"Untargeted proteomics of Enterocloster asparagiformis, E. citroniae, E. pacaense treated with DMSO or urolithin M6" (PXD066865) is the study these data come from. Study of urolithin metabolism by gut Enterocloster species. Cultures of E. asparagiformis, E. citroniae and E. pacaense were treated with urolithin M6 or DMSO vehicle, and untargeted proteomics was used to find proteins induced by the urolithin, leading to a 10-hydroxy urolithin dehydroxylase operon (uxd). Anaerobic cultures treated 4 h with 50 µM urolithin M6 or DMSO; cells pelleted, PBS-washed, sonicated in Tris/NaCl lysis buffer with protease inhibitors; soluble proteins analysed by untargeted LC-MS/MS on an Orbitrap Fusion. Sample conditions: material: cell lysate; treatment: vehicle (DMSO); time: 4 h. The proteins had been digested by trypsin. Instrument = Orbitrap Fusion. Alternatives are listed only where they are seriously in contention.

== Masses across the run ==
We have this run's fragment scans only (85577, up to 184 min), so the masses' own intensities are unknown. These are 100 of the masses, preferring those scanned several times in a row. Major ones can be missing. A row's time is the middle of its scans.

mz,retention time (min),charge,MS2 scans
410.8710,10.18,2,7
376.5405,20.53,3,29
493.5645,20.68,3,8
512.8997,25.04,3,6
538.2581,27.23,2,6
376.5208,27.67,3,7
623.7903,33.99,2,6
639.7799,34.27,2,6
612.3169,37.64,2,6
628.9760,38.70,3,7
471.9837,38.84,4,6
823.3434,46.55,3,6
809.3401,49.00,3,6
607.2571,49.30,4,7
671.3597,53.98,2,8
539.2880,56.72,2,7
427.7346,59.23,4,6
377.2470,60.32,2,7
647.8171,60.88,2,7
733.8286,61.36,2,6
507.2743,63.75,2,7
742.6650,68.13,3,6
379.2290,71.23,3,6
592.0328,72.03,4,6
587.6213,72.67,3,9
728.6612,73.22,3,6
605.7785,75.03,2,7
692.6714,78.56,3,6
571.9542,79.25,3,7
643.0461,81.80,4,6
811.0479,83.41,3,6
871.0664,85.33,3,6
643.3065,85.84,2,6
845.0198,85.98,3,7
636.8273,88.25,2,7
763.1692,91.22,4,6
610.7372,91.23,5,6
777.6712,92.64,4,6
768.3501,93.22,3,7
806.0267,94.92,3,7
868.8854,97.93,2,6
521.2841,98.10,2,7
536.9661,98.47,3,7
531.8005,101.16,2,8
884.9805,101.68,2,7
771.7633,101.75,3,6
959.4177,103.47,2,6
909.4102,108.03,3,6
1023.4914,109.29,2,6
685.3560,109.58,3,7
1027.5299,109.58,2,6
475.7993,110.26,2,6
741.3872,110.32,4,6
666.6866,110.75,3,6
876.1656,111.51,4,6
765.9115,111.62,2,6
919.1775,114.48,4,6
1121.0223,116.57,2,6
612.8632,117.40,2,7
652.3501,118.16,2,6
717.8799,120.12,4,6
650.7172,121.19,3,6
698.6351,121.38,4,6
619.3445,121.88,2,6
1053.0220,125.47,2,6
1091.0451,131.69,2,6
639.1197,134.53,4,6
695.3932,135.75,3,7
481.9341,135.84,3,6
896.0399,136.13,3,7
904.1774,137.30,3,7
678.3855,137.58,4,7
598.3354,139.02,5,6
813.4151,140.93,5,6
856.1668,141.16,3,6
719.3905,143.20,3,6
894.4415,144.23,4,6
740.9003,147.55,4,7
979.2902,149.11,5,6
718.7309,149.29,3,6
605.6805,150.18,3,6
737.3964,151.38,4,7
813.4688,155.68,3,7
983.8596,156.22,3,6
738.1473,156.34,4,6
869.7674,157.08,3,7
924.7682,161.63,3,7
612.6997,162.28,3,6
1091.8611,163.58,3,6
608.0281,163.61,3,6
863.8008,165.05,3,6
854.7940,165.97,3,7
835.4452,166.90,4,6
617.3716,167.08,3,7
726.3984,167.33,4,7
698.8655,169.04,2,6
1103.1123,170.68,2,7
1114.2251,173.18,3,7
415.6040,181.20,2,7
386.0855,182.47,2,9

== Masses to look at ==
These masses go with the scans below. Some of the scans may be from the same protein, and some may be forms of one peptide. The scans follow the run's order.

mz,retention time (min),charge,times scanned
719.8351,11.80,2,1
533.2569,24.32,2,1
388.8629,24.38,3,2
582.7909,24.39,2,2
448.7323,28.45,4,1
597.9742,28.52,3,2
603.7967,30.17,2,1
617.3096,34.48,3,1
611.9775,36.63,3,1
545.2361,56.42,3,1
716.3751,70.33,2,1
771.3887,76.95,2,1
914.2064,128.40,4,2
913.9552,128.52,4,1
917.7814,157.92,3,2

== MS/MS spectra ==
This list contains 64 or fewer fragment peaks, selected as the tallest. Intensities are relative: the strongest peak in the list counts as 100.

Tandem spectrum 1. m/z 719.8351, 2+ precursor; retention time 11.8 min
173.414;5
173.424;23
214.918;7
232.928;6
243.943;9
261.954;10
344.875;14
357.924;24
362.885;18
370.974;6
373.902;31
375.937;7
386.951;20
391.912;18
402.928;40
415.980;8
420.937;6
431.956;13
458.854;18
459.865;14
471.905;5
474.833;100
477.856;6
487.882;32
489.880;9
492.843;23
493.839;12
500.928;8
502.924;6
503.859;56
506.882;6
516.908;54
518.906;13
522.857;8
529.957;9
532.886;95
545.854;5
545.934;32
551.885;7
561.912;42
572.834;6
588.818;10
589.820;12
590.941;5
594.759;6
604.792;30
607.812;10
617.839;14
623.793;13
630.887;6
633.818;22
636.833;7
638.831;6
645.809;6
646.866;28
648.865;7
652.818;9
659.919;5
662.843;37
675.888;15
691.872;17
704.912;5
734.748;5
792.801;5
Sequence: no peptide assigned

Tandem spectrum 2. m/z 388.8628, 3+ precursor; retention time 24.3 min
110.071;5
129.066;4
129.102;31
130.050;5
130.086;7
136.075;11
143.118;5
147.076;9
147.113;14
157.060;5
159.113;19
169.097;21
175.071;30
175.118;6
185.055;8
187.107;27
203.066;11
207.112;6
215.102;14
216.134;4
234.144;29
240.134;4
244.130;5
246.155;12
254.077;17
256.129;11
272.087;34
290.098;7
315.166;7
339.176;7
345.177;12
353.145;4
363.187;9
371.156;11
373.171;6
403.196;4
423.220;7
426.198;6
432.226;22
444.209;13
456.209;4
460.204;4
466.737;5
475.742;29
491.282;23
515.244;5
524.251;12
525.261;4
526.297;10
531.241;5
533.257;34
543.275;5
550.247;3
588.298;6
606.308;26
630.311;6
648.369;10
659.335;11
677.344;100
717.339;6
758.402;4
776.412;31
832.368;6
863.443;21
Sequence: VDSSVADKESK
ID confidence: secure
Peaks accounted for:
147.11,y1
234.14,y2
363.19,y3
491.28,y4
606.31,y5
677.34,y6
339.18,y6^2+
776.41,y7
863.44,y8
432.23,y8^2+
475.74,y9^2+
533.26,y10^2+
215.10,b2
129.10,y1-H2O
130.09,y1-NH3
216.13,y2-H2O
345.18,y3-H2O
588.30,y5-H2O
659.34,y6-H2O
758.40,y7-H2O
423.22,y8-H2O^2+
466.74,y9-H2O^2+
524.25,y10-H2O^2+
371.16,b4-H2O
187.11,a2
147.08,internal-SS-CO
157.06,internal-SS-H2O
175.07,internal-SS
185.06,internal-DS-H2O
203.07,internal-DS
244.13,internal-DK
272.09,internal-DSS-H2O
290.10,internal-DSS
315.17,internal-ADK
373.17,internal-DKE
444.21,internal-ADKE
460.20,internal-DKES

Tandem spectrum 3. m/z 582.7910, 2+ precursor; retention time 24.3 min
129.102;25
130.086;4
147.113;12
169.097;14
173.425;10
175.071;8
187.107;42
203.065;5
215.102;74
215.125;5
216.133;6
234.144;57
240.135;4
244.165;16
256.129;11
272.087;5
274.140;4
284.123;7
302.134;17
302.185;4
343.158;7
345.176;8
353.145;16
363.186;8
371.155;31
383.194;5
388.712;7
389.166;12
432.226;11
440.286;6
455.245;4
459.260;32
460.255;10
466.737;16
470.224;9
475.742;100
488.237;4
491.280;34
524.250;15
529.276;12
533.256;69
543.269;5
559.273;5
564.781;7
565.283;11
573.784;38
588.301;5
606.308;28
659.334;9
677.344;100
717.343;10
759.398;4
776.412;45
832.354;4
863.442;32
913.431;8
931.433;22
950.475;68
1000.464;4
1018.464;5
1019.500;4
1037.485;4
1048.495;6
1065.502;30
The same neutral mass as scan 2, at another charge and at about the same time. The peaks in common include that scan's y4, y5, y6, y7, y8, y8^2+, y9^2+ and y10^2+.
Sequence: VDSSVADKESK
ID confidence: secure
Peaks accounted for:
147.11,y1
234.14,y2
363.19,y3
491.28,y4
606.31,y5
677.34,y6
776.41,y7
388.71,y7^2+
863.44,y8
432.23,y8^2+
950.48,y9
475.74,y9^2+
1065.50,y10
533.26,y10^2+
215.10,b2
302.13,b3
389.17,b4
488.24,b5
559.27,b6
931.43,b9
1018.46,b10
129.10,y1-H2O
130.09,y1-NH3
216.13,y2-H2O
345.18,y3-H2O
588.30,y5-H2O
659.33,y6-H2O
466.74,y9-H2O^2+
524.25,y10-H2O^2+
284.12,b3-H2O
371.16,b4-H2O
470.22,b5-H2O
913.43,b9-H2O
1000.46,b10-H2O
187.11,a2
274.14,a3
573.78,prec-H2O^2+
175.07,internal-SS
203.07,internal-DS

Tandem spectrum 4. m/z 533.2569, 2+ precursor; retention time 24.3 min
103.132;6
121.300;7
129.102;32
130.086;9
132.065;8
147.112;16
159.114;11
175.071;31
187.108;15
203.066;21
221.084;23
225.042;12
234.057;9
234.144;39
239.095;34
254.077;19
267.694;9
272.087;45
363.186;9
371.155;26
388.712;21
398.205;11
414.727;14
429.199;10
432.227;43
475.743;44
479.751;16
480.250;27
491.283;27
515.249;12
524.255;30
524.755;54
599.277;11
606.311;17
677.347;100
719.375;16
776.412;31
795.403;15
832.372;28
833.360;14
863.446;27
Against scan 2, this peptide measures about 99.07 Da lighter. Recurring here: that scan's y3, y4, y5, y6, y7, y8, y8^2+ and y9^2+.
Sequence: DSSVADKESK
ID confidence: secure
Peaks accounted for:
147.11,y1
234.14,y2
363.19,y3
491.28,y4
606.31,y5
677.35,y6
776.41,y7
388.71,y7^2+
863.45,y8
432.23,y8^2+
475.74,y9^2+
203.07,b2
832.37,b8
129.10,y1-H2O
130.09,y1-NH3
272.09,b3-H2O
371.16,b4-H2O
175.07,a2
524.26,prec-H2O^2+
159.11,internal-SV-CO
187.11,internal-SV

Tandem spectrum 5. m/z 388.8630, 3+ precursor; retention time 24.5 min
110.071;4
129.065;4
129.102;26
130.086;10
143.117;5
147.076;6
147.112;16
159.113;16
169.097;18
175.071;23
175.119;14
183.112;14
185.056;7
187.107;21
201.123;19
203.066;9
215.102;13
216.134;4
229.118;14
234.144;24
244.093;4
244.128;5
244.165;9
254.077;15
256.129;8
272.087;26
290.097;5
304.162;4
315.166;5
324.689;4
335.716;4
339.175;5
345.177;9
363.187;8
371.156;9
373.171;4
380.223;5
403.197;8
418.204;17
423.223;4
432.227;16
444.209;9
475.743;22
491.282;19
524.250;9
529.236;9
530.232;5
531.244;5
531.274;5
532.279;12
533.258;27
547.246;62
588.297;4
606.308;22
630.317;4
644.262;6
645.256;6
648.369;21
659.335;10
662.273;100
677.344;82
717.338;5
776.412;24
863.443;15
The same neutral mass as scan 3, in a different charge state and at about the same time. The peaks in common include scan 3's y4, y5, y6, y7, y8, y8^2+, y9^2+ and y10^2+.
Sequence: VDSSVADKESK
ID confidence: secure
Peaks accounted for:
147.11,y1
234.14,y2
363.19,y3
491.28,y4
606.31,y5
677.34,y6
339.18,y6^2+
776.41,y7
863.44,y8
432.23,y8^2+
475.74,y9^2+
533.26,y10^2+
215.10,b2
129.10,y1-H2O
130.09,y1-NH3
216.13,y2-H2O
345.18,y3-H2O
588.30,y5-H2O
659.34,y6-H2O
423.22,y8-H2O^2+
524.25,y10-H2O^2+
371.16,b4-H2O
187.11,a2
147.08,internal-SS-CO
175.07,internal-SS
185.06,internal-DS-H2O
203.07,internal-DS
244.13,internal-DK
272.09,internal-DSS-H2O
290.10,internal-DSS
315.17,internal-ADK
373.17,internal-DKE
444.21,internal-ADKE

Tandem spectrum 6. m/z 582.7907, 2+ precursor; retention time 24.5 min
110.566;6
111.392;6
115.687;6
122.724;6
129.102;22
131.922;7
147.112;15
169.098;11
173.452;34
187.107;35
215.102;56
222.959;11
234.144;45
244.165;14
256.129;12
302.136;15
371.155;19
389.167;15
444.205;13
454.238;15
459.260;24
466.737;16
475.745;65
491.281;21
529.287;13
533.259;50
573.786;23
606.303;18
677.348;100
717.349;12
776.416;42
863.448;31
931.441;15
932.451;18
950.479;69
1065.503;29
Same neutral mass as scan 2, in a different charge state and at about the same time. Shared peaks include scan 2's y2, y4, y5, y6, y7, y8, y9^2+ and y10^2+.
Sequence: VDSSVADKESK
ID confidence: secure
Peaks accounted for:
147.11,y1
234.14,y2
491.28,y4
606.30,y5
677.35,y6
776.42,y7
863.45,y8
950.48,y9
475.75,y9^2+
1065.50,y10
533.26,y10^2+
215.10,b2
302.14,b3
389.17,b4
931.44,b9
129.10,y1-H2O
932.45,y9-H2O
466.74,y9-H2O^2+
371.16,b4-H2O
187.11,a2
573.79,prec-H2O^2+

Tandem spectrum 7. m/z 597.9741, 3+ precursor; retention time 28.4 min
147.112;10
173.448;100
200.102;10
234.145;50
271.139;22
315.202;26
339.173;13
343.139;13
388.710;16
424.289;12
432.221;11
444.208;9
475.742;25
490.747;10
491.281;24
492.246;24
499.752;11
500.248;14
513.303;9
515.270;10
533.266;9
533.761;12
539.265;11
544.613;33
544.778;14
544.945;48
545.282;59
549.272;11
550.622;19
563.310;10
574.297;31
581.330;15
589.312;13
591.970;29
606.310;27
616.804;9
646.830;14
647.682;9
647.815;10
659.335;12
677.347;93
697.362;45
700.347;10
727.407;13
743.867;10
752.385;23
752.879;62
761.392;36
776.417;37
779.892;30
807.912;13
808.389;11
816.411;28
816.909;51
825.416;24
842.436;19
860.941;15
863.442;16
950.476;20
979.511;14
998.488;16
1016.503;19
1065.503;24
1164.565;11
Compared with scan 3, this peptide measures about 627.33 Da heavier. Recurring here: that scan's y7, y7^2+, y8, y8^2+, y9, y9^2+, y10 and y10^2+. Shifted by that mass: that scan's b2 to 842.44 (b8 here), b4 to 1016.50 (b10 here).
Sequence: AAQQTKVDSSVADKESK
ID confidence: secure
Peaks accounted for:
147.11,y1
234.15,y2
491.28,y4
606.31,y5
677.35,y6
339.17,y6^2+
776.42,y7
388.71,y7^2+
863.44,y8
432.22,y8^2+
950.48,y9
475.74,y9^2+
1065.50,y10
533.27,y10^2+
1164.57,y11
646.83,y12^2+
697.36,y13^2+
761.39,y14^2+
825.42,y15^2+
860.94,y16^2+
574.30,y16^3+
271.14,b3
500.25,b5
727.41,b7
842.44,b8
1016.50,b10
779.89,b15^2+
659.34,y6-H2O
752.39,y14-H2O^2+
752.88,y14-NH3^2+
816.41,y15-H2O^2+
816.91,y15-NH3^2+
998.49,b10-H2O
499.75,b10-H2O^2+
549.27,b11-H2O^2+
591.97,prec-H2O^3+
200.10,internal-AQ
444.21,internal-ADKE

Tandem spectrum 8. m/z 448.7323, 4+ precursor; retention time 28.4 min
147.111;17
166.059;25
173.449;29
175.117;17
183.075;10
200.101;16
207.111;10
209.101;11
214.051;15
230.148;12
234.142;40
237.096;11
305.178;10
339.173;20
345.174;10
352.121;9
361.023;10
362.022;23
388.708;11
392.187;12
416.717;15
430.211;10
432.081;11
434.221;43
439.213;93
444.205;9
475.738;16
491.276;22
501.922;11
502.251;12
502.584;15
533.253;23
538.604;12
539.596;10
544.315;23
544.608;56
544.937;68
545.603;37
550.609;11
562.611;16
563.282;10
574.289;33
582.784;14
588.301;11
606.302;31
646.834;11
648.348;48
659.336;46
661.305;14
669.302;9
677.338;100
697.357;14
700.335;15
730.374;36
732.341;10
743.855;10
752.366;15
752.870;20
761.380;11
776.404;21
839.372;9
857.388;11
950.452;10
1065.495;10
The same neutral mass as scan 7, at another charge and at about the same time. The peaks in common include that scan's y7^2+, y9^2+, y10, y10^2+, y12^2+, y13^2+, y14^2+ and y16^3+.
Sequence: AAQQTKVDSSVADKESK
ID confidence: secure
Peaks accounted for:
147.11,y1
234.14,y2
491.28,y4
606.30,y5
677.34,y6
339.17,y6^2+
776.40,y7
388.71,y7^2+
475.74,y9^2+
1065.50,y10
533.25,y10^2+
582.78,y11^2+
646.83,y12^2+
697.36,y13^2+
761.38,y14^2+
550.61,y15^3+
574.29,y16^3+
345.17,y3-H2O
752.87,y14-NH3^2+
444.21,internal-ADKE

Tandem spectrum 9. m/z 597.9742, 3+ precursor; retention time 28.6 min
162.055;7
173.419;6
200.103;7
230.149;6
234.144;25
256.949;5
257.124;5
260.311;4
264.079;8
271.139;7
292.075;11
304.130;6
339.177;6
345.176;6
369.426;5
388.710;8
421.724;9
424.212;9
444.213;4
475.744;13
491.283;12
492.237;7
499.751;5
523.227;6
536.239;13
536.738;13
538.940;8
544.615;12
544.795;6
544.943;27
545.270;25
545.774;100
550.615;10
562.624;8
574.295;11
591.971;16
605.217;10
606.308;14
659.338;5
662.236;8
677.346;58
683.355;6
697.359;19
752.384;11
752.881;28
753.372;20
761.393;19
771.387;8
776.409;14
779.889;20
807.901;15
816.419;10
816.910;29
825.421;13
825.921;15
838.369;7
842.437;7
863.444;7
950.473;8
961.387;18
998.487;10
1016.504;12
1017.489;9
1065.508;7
The same precursor as scan 7 and at about the same time. Shared peaks include that scan's y8, y9, y9^2+, y10, y13^2+, y14^2+, y15^2+ and y16^3+.
Sequence: AAQQTKVDSSVADKESK
ID confidence: secure
Peaks accounted for:
234.14,y2
491.28,y4
606.31,y5
677.35,y6
339.18,y6^2+
776.41,y7
388.71,y7^2+
863.44,y8
950.47,y9
475.74,y9^2+
1065.51,y10
697.36,y13^2+
761.39,y14^2+
825.42,y15^2+
550.62,y15^3+
574.30,y16^3+
271.14,b3
842.44,b8
421.72,b8^2+
1016.50,b10
779.89,b15^2+
345.18,y3-H2O
659.34,y6-H2O
752.38,y14-H2O^2+
752.88,y14-NH3^2+
816.42,y15-H2O^2+
816.91,y15-NH3^2+
998.49,b10-H2O
499.75,b10-H2O^2+
771.39,b15-NH3^2+
591.97,prec-H2O^3+
200.10,internal-AQ
230.15,internal-TK
257.12,internal-QQ
825.92,y15^2+ M+1

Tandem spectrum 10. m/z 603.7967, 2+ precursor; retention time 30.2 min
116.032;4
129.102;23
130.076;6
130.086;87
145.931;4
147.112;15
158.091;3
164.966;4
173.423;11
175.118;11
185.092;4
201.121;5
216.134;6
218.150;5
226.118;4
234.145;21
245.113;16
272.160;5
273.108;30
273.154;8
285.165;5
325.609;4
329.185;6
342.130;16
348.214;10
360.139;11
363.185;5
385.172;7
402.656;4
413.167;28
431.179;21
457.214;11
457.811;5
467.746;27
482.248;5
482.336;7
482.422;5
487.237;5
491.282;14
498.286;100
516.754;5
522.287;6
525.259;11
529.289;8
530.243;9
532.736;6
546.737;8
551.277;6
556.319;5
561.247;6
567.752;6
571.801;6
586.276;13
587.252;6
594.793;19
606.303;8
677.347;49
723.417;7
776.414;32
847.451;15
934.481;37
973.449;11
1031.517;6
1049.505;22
Compared with scan 3, this peptide measures about 42.01 Da heavier. Shared peaks include scan 3's y1, y2, y3, y4, y5, y6 and y7. Moved by the same mass: that scan's b4 to 431.18, b5 to 530.24, b9 to 973.45.
Sequence: (ac)-VDSSVADKESK
ID confidence: probable
Peaks accounted for:
147.11,y1
234.15,y2
363.19,y3
491.28,y4
606.30,y5
677.35,y6
776.41,y7
431.18,b4
530.24,b5
973.45,b9
129.10,y1-H2O
130.09,y1-NH3
216.13,y2-H2O
413.17,b4-H2O
594.79,prec-H2O^2+

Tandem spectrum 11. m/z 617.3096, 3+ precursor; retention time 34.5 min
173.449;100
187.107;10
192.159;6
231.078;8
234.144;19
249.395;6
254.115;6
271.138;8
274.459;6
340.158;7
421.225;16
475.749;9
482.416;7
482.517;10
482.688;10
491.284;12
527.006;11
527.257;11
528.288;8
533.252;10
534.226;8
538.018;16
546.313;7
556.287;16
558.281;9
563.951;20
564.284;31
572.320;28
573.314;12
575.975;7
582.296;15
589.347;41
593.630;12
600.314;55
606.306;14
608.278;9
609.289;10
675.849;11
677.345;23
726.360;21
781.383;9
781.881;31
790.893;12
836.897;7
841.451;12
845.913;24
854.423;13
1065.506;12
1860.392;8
Compared with scan 9, this peptide measures about 58.01 Da heavier. Recurring here: scan 9's b3, y2, y4, y5, y6, y9^2+ and y10. Moved by the same mass, divided by the ion's charge: scan 9's y13^2+ to 726.36, y15^2+ to 854.42, y16^3+ to 593.63.
Sequence: AAQQTK(cm)VDSSVADKESK
ID confidence: favoured
Peaks accounted for:
234.14,y2
491.28,y4
606.31,y5
677.35,y6
475.75,y9^2+
1065.51,y10
533.25,y10^2+
675.85,y12^2+
726.36,y13^2+
854.42,y15^2+
593.63,y16^3+
271.14,b3
781.38,y14-H2O^2+
781.88,y14-NH3^2+
845.91,y15-NH3^2+
254.12,b3-NH3

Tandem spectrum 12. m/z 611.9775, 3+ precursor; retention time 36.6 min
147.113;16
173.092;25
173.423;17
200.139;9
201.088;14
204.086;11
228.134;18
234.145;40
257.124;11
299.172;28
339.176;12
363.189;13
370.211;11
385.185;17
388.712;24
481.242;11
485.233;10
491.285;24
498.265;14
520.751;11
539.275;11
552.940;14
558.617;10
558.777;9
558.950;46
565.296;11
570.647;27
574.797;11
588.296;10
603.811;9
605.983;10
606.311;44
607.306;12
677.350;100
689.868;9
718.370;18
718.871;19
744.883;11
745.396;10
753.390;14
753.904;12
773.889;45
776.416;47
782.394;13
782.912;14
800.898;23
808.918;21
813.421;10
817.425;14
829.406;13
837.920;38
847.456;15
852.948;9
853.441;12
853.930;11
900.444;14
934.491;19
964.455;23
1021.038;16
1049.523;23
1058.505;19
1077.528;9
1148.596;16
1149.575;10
Compared with scan 9, this peptide measures about 42.01 Da heavier. Recurring here: scan 9's y2, y4, y5, y6, y6^2+, y7 and y7^2+. Shifted by that mass, divided by the ion's charge: scan 9's b10 to 1058.51, b15^2+ to 800.90, y13^2+ to 718.37, y14^2+ to 782.39.
Sequence: AAQQTK(ac)VDSSVADKESK
ID confidence: favoured
Peaks accounted for:
147.11,y1
234.15,y2
363.19,y3
491.29,y4
606.31,y5
677.35,y6
339.18,y6^2+
776.42,y7
388.71,y7^2+
718.37,y13^2+
782.39,y14^2+
1058.51,b10
800.90,b15^2+
173.09,y3-H2O^2+
588.30,y5-H2O
773.89,y14-NH3^2+
837.92,y15-NH3^2+
520.75,b10-H2O^2+
605.98,prec-H2O^3+
257.12,internal-QQ
718.87,y13^2+ M+1

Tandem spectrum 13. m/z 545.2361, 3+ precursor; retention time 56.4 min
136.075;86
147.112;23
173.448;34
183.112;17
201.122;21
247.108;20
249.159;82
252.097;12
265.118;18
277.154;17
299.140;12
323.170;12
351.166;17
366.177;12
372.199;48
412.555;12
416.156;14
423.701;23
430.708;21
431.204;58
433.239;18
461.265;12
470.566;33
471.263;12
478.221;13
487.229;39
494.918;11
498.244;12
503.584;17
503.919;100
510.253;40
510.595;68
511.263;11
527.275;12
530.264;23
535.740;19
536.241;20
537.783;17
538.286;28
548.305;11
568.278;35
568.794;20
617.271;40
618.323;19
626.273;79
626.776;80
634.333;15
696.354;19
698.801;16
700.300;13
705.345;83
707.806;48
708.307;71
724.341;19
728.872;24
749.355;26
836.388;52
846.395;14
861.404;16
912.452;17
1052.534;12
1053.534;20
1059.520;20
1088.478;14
Sequence: no peptide assigned

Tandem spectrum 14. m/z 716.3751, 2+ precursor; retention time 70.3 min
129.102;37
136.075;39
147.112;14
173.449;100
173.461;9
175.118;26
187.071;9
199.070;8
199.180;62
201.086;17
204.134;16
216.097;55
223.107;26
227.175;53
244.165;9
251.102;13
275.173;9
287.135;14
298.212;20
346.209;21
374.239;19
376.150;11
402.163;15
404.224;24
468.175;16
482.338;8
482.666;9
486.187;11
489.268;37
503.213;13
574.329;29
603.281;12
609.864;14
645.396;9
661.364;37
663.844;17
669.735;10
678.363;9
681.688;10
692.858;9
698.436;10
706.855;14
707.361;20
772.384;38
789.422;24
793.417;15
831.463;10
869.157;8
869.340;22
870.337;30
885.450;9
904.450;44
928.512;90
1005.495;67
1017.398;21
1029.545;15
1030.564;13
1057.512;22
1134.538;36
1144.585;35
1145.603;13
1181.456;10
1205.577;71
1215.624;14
Sequence: LLAETDQSGLTGAR
ID confidence: secure
Peaks accounted for:
175.12,y1
404.22,y4
574.33,y6
661.36,y7
789.42,y8
904.45,y9
1005.50,y10
1134.54,y11
1205.58,y12
603.28,y12^2+
227.18,b2
298.21,b3
772.38,y8-NH3
199.18,a2
707.36,prec-H2O^2+

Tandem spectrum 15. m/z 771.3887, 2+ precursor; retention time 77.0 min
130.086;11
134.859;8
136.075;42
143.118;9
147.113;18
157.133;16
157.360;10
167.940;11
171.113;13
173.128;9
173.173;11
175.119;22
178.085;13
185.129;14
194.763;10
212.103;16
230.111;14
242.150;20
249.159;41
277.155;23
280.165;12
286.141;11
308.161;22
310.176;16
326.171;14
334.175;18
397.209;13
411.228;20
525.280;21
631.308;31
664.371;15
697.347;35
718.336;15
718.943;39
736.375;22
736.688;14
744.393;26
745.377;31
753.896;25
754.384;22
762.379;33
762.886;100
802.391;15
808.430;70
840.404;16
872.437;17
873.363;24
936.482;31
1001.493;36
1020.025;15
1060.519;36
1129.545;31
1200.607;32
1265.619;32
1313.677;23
Sequence: IYSGNAQGSFTLQR
ID confidence: favoured
Peaks accounted for:
175.12,y1
664.37,y5
808.43,y7
936.48,y8
1265.62,y12
277.16,b2
249.16,a2
762.38,prec-H2O^2+
762.89,prec-NH3^2+
136.08,imm(Y)

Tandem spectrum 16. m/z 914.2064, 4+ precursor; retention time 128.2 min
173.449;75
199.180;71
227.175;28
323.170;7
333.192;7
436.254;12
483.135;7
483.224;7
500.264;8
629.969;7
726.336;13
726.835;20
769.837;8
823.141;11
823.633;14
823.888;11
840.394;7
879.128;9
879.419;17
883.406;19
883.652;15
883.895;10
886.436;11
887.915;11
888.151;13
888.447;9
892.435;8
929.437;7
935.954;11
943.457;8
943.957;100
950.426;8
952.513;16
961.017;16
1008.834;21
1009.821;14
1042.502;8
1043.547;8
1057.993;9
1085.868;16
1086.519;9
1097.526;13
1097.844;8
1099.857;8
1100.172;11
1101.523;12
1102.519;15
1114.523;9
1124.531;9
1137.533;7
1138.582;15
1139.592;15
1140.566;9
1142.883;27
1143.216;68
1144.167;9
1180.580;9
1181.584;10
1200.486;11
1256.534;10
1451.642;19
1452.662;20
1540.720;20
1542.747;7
Sequence: IIGDETPITC[+58.0055]RPADLIPPQLPQFEKEC[+58.0055]AQWK as its M+1 isotope
ID confidence: probable
Peaks accounted for:
333.19,y2
950.43,y7
1451.64,y11
726.34,y11^2+
943.96,y15^2+
1008.83,y25^3+
1042.50,y26^3+
1142.88,y29^3+
1180.58,y30^3+
227.18,b2
1101.52,b10
1540.72,b14
886.44,y14-H2O^2+
199.18,a2
323.17,internal-PPQ
436.25,internal-IPPQ
726.84,y11^2+ M+1
1102.52,b10 M+1
1143.22,y29^3+ M+1

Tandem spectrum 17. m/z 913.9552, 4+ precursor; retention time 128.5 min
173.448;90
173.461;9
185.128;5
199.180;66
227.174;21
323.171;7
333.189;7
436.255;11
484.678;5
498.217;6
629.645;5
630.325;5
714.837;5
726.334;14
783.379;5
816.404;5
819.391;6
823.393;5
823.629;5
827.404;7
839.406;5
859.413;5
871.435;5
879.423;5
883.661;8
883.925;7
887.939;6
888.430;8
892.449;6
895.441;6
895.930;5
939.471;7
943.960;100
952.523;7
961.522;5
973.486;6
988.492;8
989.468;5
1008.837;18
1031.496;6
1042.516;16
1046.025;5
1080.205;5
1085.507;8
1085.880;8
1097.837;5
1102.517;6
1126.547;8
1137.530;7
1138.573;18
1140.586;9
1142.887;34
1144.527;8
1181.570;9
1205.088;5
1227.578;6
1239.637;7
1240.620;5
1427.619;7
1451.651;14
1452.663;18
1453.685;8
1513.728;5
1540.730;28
Sequence: IIGDETPITC[+58.0055]RPADLIPPQLPQFEKEC[+58.0055]AQWK
ID confidence: probable
Peaks accounted for:
333.19,y2
1451.65,y11
726.33,y11^2+
895.44,y14^2+
943.96,y15^2+
629.65,y15^3+
1008.84,y25^3+
1042.52,y26^3+
1142.89,y29^3+
227.17,b2
1540.73,b14
827.40,b15^2+
199.18,a2
323.17,internal-PPQ
436.26,internal-IPPQ
630.33,internal-PQFEK
1452.66,y11 M+1

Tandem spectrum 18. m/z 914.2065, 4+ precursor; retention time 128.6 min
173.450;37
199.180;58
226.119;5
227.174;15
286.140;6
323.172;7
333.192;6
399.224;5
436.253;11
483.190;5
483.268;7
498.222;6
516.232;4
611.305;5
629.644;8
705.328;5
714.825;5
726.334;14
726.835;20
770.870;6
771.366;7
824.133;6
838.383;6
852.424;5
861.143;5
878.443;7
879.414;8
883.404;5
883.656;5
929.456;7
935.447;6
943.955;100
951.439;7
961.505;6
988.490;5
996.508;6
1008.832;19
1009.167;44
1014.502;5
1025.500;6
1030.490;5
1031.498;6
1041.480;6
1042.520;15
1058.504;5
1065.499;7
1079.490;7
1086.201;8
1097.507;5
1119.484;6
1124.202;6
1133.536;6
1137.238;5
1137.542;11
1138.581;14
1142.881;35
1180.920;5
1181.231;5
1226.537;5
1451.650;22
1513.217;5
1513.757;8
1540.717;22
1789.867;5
Sequence: IIGDETPITC[+58.0055]RPADLIPPQLPQFEKEC[+58.0055]AQWK as its M+1 isotope
ID confidence: probable
Peaks accounted for:
333.19,y2
1079.49,y8
1226.54,y9
1451.65,y11
726.33,y11^2+
1789.87,y14
943.96,y15^2+
629.64,y15^3+
1008.83,y25^3+
1042.52,y26^3+
1142.88,y29^3+
227.17,b2
399.22,b4
1540.72,b14
770.87,b14^2+
838.38,y13-NH3^2+
935.45,y15-NH3^2+
611.31,b6-H2O
199.18,a2
226.12,internal-PQ
286.14,internal-IGD
323.17,internal-PPQ
436.25,internal-IPPQ
726.84,y11^2+ M+1
771.37,b14^2+ M+1
1009.17,y25^3+ M+1

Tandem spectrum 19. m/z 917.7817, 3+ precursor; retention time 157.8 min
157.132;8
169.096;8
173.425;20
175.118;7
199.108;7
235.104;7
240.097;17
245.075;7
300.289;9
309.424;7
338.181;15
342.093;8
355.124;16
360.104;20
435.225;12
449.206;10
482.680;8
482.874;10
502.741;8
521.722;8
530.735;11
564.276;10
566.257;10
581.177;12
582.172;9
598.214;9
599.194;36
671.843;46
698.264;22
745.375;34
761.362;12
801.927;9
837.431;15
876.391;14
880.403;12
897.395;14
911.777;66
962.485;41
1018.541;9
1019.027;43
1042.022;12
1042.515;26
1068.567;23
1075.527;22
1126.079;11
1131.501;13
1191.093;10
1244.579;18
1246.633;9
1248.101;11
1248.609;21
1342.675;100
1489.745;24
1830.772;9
Sequence: QQDEDVLSYALFPAVAKDFFEYR
ID confidence: secure
Peaks accounted for:
175.12,y1
338.18,y2
761.36,y5
876.39,y6
502.74,y7^2+
1075.53,y8
1342.68,y11
671.84,y11^2+
1489.75,y12
745.38,y12^2+
801.93,y13^2+
837.43,y14^2+
962.49,y16^2+
1019.03,y17^2+
1068.57,y18^2+
1126.08,y19^2+
1248.10,y21^2+
449.21,y3-H2O
240.10,b2-NH3
355.12,b3-NH3
598.21,b5-H2O
599.19,b5-NH3
698.26,b6-NH3
897.40,b8-H2O
1131.50,b10-H2O
1244.58,b11-H2O
911.78,prec-H2O^3+
169.10,internal-PA
245.08,internal-DE
342.09,internal-DED-H2O
360.10,internal-DED
435.23,internal-LSYA
1248.61,y21^2+ M+1

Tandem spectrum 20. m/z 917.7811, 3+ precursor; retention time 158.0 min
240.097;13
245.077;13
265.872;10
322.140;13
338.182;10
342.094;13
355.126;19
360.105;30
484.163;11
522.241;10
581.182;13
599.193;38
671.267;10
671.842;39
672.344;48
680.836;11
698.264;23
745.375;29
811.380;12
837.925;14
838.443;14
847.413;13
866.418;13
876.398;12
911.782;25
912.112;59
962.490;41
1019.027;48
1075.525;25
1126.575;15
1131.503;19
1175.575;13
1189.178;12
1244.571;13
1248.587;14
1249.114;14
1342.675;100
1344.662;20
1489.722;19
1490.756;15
The same precursor as scan 19 and at about the same time. The peaks in common include that scan's y2, y6, y8, y11, y11^2+, y12^2+, y16^2+ and y17^2+.
Sequence: QQDEDVLSYALFPAVAKDFFEYR
ID confidence: probable
Peaks accounted for:
338.18,y2
876.40,y6
1075.53,y8
1342.68,y11
671.84,y11^2+
745.38,y12^2+
962.49,y16^2+
1019.03,y17^2+
240.10,b2-NH3
355.13,b3-NH3
484.16,b4-NH3
599.19,b5-NH3
698.26,b6-NH3
1131.50,b10-H2O
1244.57,b11-H2O
911.78,prec-H2O^3+
912.11,prec-NH3^3+
245.08,internal-DE
322.14,internal-SYA
342.09,internal-DED-H2O
360.11,internal-DED
672.34,y11^2+ M+1

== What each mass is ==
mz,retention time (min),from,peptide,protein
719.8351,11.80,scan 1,unknown,-
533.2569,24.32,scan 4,DSSVADKESK,Oxaloacetate decarboxylase alpha subunit (A0AA41K5X9)
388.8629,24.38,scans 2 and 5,VDSSVADKESK,Oxaloacetate decarboxylase alpha subunit (A0AA41K5X9)
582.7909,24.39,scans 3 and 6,VDSSVADKESK,Oxaloacetate decarboxylase alpha subunit (A0AA41K5X9)
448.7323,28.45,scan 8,AAQQTKVDSSVADKESK,Oxaloacetate decarboxylase alpha subunit (A0AA41K5X9)
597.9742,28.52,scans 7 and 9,AAQQTKVDSSVADKESK,Oxaloacetate decarboxylase alpha subunit (A0AA41K5X9)
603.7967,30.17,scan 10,(ac)-VDSSVADKESK,Oxaloacetate decarboxylase alpha subunit (A0AA41K5X9)
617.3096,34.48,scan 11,AAQQTK(cm)VDSSVADKESK (uncertain),"Oxaloacetate decarboxylase alpha subunit (A0AA41K5X9), if the peptide is right"
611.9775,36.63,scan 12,AAQQTK(ac)VDSSVADKESK (uncertain),"Oxaloacetate decarboxylase alpha subunit (A0AA41K5X9), if the peptide is right"
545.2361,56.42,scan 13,unknown,-
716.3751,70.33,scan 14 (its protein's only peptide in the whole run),LLAETDQSGLTGAR,citC (rests on one peptide)
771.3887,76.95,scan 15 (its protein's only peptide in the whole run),IYSGNAQGSFTLQR (uncertain),"VCBS repeat-containing protein (A0ABV2G5I1), if the peptide is right (rests on one peptide)"
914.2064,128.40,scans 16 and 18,IIGDETPITC[+58.0055]RPADLIPPQLPQFEKEC[+58.0055]AQWK as its M+1 isotope,Oxaloacetate decarboxylase alpha subunit (A0AA41K5X9)
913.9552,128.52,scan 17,IIGDETPITC[+58.0055]RPADLIPPQLPQFEKEC[+58.0055]AQWK,Oxaloacetate decarboxylase alpha subunit (A0AA41K5X9)
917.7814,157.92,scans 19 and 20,QQDEDVLSYALFPAVAKDFFEYR,Oxaloacetate decarboxylase alpha subunit (A0AA41K5X9)

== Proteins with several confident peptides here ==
- Scans 2, 3, 4, 5, 6, 7, 8, 9, 10, 16, 17, 18, 19 and 20: 5 peptides of Oxaloacetate decarboxylase alpha subunit (ABID13_002800, A0AA41K5X9, Enterocloster citroniae). These scans cover residues 396-466 of its 470 residues. Scans 11 and 12 may belong here too.